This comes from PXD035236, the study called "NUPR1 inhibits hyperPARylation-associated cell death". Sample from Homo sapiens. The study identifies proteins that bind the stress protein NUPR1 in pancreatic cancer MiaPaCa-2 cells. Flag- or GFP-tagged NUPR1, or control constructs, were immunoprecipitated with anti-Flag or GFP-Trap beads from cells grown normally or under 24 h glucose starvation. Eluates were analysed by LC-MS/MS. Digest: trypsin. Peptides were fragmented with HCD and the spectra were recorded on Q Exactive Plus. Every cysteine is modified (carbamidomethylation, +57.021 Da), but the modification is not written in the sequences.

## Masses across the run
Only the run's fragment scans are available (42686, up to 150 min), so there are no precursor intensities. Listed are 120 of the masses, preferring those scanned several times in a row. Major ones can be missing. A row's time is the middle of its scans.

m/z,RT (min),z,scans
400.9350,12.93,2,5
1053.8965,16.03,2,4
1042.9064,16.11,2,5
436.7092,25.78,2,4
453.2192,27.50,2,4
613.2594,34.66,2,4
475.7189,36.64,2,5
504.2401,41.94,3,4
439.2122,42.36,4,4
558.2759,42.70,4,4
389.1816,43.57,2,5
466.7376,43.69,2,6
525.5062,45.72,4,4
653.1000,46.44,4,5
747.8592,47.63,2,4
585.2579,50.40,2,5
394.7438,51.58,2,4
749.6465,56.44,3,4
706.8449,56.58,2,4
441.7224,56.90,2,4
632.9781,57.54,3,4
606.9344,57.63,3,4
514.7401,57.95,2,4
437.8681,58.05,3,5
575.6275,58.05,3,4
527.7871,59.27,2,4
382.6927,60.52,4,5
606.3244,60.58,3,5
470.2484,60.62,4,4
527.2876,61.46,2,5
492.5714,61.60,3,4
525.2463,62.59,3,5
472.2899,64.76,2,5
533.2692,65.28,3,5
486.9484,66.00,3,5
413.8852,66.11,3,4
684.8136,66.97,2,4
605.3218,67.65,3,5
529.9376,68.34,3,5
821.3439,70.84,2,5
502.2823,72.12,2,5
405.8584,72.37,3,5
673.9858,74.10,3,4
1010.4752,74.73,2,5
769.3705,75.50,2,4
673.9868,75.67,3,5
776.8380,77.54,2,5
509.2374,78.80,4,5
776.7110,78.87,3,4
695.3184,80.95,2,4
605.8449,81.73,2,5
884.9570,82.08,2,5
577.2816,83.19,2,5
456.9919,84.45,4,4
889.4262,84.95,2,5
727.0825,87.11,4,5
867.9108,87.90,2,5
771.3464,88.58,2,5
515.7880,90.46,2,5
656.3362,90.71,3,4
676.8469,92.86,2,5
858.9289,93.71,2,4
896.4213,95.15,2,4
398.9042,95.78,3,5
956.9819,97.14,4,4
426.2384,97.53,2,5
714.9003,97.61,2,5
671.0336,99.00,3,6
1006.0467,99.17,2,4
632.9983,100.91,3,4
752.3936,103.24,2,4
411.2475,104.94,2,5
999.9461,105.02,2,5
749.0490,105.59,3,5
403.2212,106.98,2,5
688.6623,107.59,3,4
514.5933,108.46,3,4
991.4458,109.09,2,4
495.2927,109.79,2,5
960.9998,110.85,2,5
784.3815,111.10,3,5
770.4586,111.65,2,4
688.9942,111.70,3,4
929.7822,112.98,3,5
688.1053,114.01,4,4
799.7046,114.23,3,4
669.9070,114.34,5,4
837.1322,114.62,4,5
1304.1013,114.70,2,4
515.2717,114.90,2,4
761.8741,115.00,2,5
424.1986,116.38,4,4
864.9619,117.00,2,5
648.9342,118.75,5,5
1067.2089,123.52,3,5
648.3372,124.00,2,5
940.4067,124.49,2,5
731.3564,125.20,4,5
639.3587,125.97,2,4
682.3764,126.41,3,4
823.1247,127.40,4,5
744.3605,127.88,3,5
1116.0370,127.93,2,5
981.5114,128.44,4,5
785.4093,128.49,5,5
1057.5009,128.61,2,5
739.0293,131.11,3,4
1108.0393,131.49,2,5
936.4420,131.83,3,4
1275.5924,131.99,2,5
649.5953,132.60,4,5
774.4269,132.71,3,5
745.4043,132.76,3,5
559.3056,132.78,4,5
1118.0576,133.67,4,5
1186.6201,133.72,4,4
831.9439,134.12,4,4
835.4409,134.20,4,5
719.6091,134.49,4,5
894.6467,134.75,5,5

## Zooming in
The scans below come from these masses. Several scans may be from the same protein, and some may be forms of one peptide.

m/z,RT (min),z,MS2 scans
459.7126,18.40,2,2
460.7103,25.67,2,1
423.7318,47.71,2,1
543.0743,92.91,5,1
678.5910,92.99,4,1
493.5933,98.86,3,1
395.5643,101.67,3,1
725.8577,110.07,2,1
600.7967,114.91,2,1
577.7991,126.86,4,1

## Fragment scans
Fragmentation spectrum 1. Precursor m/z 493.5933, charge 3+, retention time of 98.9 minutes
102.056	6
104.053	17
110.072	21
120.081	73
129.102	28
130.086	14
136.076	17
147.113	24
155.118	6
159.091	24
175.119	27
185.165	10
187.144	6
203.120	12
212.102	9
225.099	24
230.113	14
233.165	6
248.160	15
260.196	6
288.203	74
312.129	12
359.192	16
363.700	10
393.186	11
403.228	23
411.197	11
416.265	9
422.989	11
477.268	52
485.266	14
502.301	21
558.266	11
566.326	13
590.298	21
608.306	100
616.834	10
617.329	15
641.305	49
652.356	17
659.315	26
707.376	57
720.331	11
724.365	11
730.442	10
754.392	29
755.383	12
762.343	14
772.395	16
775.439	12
What each peak is: [(104.05, "imm. M"), (110.07, "imm. H"), (120.08, "imm. F"), (129.10, "y1-H2O"), (130.09, "y1-NH3"), (147.11, "y1"), (212.10, "int TQ-H2O"), (225.10, "b2"), (230.11, "int TQ"), (248.16, "y2"), (312.13, "b3"), (359.19, "y3-NH3"), (393.19, "b4-H2O"), (411.20, "b4"), (477.27, "y4"), (558.27, "b5"), (590.30, "y5-H2O"), (608.31, "y5"), (641.31, "b6-H2O"), (659.32, "b6"), (707.38, "y6"), (754.39, "b7-H2O"), (772.40, "b7")]
Suggested sequence: SHSVFTLVMTQTK
Assignment confidence: 99%

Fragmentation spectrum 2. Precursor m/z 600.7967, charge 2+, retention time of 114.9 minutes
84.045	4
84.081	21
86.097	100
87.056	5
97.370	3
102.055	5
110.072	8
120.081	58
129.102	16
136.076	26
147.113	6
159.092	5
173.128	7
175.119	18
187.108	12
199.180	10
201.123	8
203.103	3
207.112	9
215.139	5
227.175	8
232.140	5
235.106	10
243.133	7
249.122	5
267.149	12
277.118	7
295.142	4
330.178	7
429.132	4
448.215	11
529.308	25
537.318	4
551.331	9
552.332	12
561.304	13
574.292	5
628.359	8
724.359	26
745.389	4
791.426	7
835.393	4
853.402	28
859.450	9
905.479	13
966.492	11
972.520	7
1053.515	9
What each peak is: [(84.05, "imm. E-H2O"), (86.10, "imm. L/I"), (102.06, "imm. E"), (120.08, "imm. F"), (136.08, "imm. Y"), (173.13, "int SI-CO"), (175.12, "y1"), (201.12, "int SI"), (207.11, "a2"), (215.14, "int IE-CO"), (232.14, "y2"), (235.11, "b2"), (243.13, "int IE"), (330.18, "b3-H2O"), (448.22, "y4"), (561.30, "y5"), (724.36, "y6"), (835.39, "y7-H2O"), (853.40, "y7"), (966.49, "y8"), (1053.52, "y9")]
Suggested sequence: FSIEYLSEGR
Assignment confidence: 99%

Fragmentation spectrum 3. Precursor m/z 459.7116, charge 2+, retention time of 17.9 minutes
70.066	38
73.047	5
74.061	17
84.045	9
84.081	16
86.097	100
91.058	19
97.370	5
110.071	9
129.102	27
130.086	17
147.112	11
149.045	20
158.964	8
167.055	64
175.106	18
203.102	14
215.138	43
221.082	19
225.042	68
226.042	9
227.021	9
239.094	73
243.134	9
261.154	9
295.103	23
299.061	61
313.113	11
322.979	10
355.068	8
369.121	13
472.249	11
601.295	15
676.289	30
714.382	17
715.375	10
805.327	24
What each peak is: [(84.05, "imm. E-H2O"), (84.08, "imm. K-NH3"), (86.10, "imm. L/I"), (129.10, "y1-H2O"), (130.09, "y1-NH3"), (147.11, "y1"), (215.14, "a2"), (243.13, "b2"), (261.15, "y2"), (676.29, "y6"), (805.33, "y7")]
Suggested sequence: IEGDNENK
Assignment confidence: 95%

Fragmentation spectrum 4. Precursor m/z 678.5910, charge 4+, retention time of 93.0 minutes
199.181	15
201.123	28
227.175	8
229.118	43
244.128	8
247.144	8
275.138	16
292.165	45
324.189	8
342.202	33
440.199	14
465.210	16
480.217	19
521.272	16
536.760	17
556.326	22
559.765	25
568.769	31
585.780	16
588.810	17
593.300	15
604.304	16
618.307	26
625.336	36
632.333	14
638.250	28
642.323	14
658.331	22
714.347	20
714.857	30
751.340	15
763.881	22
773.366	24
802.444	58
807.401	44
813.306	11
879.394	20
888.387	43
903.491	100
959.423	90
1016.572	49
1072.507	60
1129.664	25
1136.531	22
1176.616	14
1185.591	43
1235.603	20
What each peak is: [(199.18, "int LI-CO"), (201.12, "int LS"), (227.18, "int LI"), (229.12, "int DI"), (244.13, "int SGV"), (275.14, "b2-NH3"), (292.17, "b2"), (465.21, "b8²⁺"), (480.22, "y8²⁺"), (521.27, "y4"), (536.76, "y9²⁺"), (585.78, "b10²⁺"), (593.30, "y10²⁺"), (638.25, "int PNSSHD"), (642.32, "b11²⁺"), (658.33, "y5"), (714.35, "b13²⁺"), (714.86, "y13²⁺"), (763.88, "b14²⁺"), (773.37, "y6"), (807.40, "y22³⁺"), (888.39, "y7"), (959.42, "y8"), (1072.51, "y9"), (1185.59, "y10")]
Suggested sequence: YKPNSSHDIQLSGVLIADDHCTIK
Assignment confidence: 99%

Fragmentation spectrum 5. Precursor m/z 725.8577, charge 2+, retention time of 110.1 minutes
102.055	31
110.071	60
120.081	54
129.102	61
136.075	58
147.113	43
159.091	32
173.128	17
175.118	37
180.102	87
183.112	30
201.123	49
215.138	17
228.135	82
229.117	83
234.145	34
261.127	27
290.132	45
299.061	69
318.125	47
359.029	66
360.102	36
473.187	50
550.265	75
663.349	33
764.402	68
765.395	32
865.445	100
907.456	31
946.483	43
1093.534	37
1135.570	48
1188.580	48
What each peak is: [(102.06, "imm. E"), (129.10, "y1-H2O"), (147.11, "y1"), (201.12, "a2"), (229.12, "b2"), (234.15, "y2"), (360.10, "int DED"), (473.19, "b4"), (550.27, "y5"), (663.35, "y6"), (764.40, "y7"), (865.45, "y8")]
Suggested sequence: LDEDLTTLGQMSK
Assignment confidence: 99%

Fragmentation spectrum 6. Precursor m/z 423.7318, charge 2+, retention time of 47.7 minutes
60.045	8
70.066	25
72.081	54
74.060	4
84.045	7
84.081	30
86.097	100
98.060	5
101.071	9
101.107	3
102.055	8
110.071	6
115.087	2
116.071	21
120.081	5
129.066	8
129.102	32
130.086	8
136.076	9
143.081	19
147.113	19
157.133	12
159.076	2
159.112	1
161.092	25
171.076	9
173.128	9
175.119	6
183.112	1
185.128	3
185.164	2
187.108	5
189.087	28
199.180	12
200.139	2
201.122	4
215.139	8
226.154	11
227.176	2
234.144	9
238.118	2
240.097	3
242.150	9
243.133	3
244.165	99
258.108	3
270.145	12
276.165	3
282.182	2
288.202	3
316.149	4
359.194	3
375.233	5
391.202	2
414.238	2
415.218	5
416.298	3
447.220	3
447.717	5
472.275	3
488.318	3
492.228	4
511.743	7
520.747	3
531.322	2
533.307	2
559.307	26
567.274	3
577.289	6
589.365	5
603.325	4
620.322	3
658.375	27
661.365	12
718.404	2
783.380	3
What each peak is: [(60.05, "a1"), (70.07, "imm. P"), (72.08, "imm. V"), (74.06, "imm. T"), (84.08, "imm. K-NH3"), (86.10, "imm. L/I"), (101.11, "imm. K"), (129.10, "y1-H2O"), (130.09, "y1-NH3"), (147.11, "y1"), (159.11, "int VS-CO"), (161.09, "a2"), (171.08, "b2-H2O"), (173.13, "int TV-CO"), (183.11, "int TV-H2O"), (187.11, "int VS"), (189.09, "b2"), (201.12, "int TV"), (226.15, "y2-H2O"), (244.17, "y2"), (270.15, "b3-H2O"), (316.15, "int SLD"), (359.19, "y3"), (415.22, "precursor-NH3²⁺"), (472.28, "y4"), (559.31, "y5"), (658.38, "y6")]
Suggested sequence: STVSLDPK
Assignment confidence: 99%

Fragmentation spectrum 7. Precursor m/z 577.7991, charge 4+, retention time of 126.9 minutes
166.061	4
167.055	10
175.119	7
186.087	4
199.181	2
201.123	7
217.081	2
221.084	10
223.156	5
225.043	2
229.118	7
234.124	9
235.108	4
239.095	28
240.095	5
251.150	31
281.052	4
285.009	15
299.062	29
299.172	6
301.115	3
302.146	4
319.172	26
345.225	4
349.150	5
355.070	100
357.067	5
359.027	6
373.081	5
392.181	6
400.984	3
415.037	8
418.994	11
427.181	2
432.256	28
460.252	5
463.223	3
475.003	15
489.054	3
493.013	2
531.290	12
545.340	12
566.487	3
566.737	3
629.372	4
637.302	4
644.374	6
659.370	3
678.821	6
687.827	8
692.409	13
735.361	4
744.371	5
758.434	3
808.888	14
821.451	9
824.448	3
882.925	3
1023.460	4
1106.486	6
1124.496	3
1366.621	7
What each peak is: [(175.12, "y1"), (223.16, "a2"), (251.15, "b2"), (302.15, "y3-NH3"), (319.17, "y3"), (432.26, "y4"), (545.34, "y5"), (637.30, "b11²⁺"), (678.82, "b12-H2O²⁺"), (687.83, "b12²⁺"), (692.41, "y6"), (735.36, "b13-H2O²⁺"), (744.37, "b13²⁺"), (808.89, "b14²⁺"), (821.45, "y7")]
Suggested sequence: LHPEVHGPYQDTLEFLLGSR
Assignment confidence: 90%
Likely also present: NALLQLTDSQIADVAR [z=3] - b2 186.09, b3 299.17, y3 345.23, y4 460.25, y5 531.29, y6 644.37

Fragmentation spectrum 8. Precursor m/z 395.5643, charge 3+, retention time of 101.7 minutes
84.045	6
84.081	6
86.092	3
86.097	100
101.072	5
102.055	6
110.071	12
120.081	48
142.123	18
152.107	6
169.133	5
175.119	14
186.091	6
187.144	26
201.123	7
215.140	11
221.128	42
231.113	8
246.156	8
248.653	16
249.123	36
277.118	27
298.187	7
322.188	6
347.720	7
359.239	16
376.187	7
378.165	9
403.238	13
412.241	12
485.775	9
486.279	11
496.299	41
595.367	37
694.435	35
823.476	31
What each peak is: [(84.05, "imm. E-H2O"), (86.10, "imm. L/I"), (102.06, "imm. E"), (110.07, "imm. H"), (120.08, "imm. F"), (175.12, "y1"), (187.14, "a2"), (215.14, "b2"), (221.13, "int TF-CO"), (231.11, "int TF-H2O"), (246.16, "y2"), (248.65, "y4²⁺"), (249.12, "int TF"), (277.12, "int FE"), (298.19, "y5²⁺"), (322.19, "int HLA"), (347.72, "y6²⁺"), (359.24, "y3"), (376.19, "int FEV"), (378.17, "int TFE"), (403.24, "y7-H2O²⁺"), (412.24, "y7²⁺"), (485.78, "y8²⁺"), (486.28, "y8²⁺+i"), (496.30, "y4"), (595.37, "y5"), (694.44, "y6"), (823.48, "y7")]
Suggested sequence: LTFEVVHLAR
Assignment confidence: 99%

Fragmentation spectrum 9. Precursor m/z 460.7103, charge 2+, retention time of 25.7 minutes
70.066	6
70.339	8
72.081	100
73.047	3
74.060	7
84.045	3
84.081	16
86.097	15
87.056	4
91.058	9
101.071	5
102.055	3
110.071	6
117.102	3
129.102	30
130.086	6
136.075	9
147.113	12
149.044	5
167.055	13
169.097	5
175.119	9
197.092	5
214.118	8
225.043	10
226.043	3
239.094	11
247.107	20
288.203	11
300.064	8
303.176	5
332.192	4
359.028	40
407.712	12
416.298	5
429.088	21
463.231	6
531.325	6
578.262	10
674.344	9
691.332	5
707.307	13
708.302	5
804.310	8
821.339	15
What each peak is: [(72.08, "imm. V"), (84.05, "imm. E-H2O"), (84.08, "imm. K-NH3"), (87.06, "imm. N"), (102.06, "imm. E"), (129.10, "y1-H2O"), (130.09, "y1-NH3"), (147.11, "y1"), (197.09, "b2-NH3"), (214.12, "b2"), (332.19, "y3"), (463.23, "y4"), (578.26, "y5"), (707.31, "y6"), (804.31, "y7-NH3"), (821.34, "y7")]
Suggested sequence: VNEDMNAK
Assignment confidence: 99%

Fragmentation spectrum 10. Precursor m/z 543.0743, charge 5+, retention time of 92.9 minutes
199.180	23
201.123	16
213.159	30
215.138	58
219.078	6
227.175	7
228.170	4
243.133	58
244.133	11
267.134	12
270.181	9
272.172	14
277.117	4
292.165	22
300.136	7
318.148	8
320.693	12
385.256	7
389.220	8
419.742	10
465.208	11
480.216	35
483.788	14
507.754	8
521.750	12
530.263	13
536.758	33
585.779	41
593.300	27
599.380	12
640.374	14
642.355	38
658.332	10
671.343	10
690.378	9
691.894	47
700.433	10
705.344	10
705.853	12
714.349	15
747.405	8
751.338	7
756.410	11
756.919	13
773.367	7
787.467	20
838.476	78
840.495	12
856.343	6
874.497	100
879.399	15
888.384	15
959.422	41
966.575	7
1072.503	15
Same neutral mass as scan 4, in a different charge state and at about the same time. Shared peaks include scan 4's y5, y6, y7, y8, y8²⁺, y9, y9²⁺ and y10²⁺.
What each peak is: [(270.18, "int GVL"), (292.17, "b2"), (389.22, "b3"), (465.21, "b8²⁺"), (480.22, "y8²⁺"), (521.75, "b9²⁺"), (536.76, "y9²⁺"), (585.78, "b10²⁺"), (593.30, "y10²⁺"), (658.33, "y5"), (671.34, "y12²⁺"), (705.34, "b13-H2O²⁺"), (705.85, "y13-H2O²⁺"), (714.35, "b13²⁺"), (773.37, "y6"), (888.38, "y7"), (959.42, "y8"), (1072.50, "y9")]
Suggested sequence: YKPNSSHDIQLSGVLIADDHCTIK
Assignment confidence: 99%
Likely also present: VLSSTTLLPR [z=2] - b2 213.16, y2 272.17, y3 385.26, y6 700.43, y7 787.47, y8 874.50

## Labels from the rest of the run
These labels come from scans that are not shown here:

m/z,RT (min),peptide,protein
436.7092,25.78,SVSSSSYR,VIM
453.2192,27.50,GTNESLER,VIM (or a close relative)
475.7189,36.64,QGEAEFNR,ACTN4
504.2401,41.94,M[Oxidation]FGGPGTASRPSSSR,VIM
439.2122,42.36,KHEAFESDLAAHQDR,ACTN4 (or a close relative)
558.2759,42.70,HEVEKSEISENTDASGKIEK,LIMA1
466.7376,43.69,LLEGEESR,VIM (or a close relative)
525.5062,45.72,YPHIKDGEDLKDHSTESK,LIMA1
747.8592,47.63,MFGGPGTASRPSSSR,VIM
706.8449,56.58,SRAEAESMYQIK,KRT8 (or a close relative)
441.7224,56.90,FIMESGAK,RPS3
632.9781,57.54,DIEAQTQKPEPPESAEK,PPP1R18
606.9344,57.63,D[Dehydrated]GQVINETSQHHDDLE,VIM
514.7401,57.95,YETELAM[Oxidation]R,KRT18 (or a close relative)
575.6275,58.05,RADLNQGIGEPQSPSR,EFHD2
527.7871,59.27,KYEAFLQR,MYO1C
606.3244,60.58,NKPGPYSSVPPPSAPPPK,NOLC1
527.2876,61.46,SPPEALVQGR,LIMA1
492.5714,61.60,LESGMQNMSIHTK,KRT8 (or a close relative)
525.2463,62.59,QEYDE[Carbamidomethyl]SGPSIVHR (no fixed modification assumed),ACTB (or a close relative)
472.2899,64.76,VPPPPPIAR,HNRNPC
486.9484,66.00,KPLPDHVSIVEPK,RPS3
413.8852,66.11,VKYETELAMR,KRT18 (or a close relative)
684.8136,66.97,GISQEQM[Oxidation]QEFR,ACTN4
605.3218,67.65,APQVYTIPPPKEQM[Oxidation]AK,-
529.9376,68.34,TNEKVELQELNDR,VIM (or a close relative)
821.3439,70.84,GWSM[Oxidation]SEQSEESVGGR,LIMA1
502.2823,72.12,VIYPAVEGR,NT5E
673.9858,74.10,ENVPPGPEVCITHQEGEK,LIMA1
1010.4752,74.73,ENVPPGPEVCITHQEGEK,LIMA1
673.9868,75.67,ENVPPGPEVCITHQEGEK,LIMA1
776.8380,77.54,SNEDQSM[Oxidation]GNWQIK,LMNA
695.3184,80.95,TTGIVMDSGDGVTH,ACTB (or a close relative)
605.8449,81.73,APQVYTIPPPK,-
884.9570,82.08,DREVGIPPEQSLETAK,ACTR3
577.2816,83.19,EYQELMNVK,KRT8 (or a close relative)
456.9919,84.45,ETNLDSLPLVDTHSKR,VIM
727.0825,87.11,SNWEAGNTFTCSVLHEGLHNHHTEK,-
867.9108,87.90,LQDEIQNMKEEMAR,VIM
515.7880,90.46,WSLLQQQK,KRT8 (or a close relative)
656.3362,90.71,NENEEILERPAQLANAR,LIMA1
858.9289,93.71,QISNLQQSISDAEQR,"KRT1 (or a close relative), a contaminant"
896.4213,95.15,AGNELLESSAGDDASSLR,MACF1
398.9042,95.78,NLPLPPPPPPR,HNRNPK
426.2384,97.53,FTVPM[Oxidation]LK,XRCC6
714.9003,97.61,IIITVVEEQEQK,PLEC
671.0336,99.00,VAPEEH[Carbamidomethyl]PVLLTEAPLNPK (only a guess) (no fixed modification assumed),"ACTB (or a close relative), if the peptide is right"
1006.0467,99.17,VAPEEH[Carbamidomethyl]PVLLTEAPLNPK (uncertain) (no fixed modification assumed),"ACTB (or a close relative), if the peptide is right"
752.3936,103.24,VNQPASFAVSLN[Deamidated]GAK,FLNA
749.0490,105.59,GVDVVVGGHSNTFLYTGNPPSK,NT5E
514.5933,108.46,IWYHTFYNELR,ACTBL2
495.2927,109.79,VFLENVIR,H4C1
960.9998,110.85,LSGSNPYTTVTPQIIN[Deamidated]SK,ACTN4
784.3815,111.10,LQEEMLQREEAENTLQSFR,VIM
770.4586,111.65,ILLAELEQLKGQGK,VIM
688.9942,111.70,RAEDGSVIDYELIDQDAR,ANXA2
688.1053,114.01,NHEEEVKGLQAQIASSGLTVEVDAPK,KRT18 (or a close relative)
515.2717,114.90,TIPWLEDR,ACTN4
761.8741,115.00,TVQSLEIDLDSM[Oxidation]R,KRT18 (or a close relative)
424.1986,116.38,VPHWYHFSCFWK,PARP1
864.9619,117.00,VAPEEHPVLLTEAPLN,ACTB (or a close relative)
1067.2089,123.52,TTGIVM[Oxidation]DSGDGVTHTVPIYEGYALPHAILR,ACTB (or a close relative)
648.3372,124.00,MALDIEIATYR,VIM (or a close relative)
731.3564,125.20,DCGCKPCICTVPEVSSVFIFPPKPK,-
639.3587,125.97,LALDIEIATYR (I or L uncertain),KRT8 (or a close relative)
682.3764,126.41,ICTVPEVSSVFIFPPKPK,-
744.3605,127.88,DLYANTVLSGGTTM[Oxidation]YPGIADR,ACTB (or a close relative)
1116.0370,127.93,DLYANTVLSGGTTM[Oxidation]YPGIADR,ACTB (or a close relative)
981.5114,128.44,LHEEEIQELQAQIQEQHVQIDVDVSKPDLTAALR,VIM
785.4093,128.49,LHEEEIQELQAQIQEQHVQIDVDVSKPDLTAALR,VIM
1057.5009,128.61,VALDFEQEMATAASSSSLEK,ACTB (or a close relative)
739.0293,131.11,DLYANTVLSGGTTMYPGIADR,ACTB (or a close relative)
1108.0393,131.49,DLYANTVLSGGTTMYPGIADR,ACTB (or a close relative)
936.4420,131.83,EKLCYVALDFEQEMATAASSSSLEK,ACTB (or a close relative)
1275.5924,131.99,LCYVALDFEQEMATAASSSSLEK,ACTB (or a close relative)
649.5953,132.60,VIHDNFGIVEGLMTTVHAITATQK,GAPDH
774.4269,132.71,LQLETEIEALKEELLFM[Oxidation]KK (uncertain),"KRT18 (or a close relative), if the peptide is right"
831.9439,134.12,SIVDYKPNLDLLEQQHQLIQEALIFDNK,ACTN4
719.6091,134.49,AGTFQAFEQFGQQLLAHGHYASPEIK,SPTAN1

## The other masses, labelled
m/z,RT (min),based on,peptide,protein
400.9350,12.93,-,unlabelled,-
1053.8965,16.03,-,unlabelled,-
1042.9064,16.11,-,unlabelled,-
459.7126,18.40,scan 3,IEGDNENK,FXR1
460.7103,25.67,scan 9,VNEDMNAK,KIF14
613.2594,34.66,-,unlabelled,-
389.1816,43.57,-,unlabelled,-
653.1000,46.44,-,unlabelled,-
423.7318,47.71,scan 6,STVSLDPK,PRPF4
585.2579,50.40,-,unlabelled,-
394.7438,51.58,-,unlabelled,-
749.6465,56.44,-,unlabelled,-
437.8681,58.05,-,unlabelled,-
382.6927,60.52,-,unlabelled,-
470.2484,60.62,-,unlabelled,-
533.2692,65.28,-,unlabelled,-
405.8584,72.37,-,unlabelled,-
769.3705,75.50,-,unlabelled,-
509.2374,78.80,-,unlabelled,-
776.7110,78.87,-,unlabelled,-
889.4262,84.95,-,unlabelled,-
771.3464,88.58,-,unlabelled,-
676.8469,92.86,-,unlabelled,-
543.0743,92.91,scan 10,YKPNSSHDIQLSGVLIADDHCTIK,KIF14
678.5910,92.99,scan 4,YKPNSSHDIQLSGVLIADDHCTIK,KIF14
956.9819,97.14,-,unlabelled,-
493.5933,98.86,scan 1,SHSVFTLVMTQTK,KIF14
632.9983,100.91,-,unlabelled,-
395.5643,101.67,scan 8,LTFEVVHLAR,ITPR2
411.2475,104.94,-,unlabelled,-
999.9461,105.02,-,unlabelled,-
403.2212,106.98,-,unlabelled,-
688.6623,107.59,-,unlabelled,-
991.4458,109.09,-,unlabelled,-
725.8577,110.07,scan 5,LDEDLTTLGQMSK,ARHGEF17
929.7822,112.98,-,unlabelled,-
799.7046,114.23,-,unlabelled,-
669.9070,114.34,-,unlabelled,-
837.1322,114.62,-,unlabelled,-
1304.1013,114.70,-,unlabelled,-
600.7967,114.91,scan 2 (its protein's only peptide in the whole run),FSIEYLSEGR,GAS2L3 (rests on one peptide)
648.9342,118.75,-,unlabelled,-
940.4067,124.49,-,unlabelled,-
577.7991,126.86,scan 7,LHPEVHGPYQDTLEFLLGSR,FARP2
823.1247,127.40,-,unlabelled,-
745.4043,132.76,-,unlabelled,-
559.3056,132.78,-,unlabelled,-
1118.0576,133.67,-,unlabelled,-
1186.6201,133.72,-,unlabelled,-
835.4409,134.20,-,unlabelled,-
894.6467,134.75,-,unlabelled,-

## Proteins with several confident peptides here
- Scans 1, 4, 9 and 10: 3 peptides of Kinesin-like protein KIF14 (KIF14, Q15058). These scans cover residues 570-582, 707-714 and 830-853 of its 1648 residues.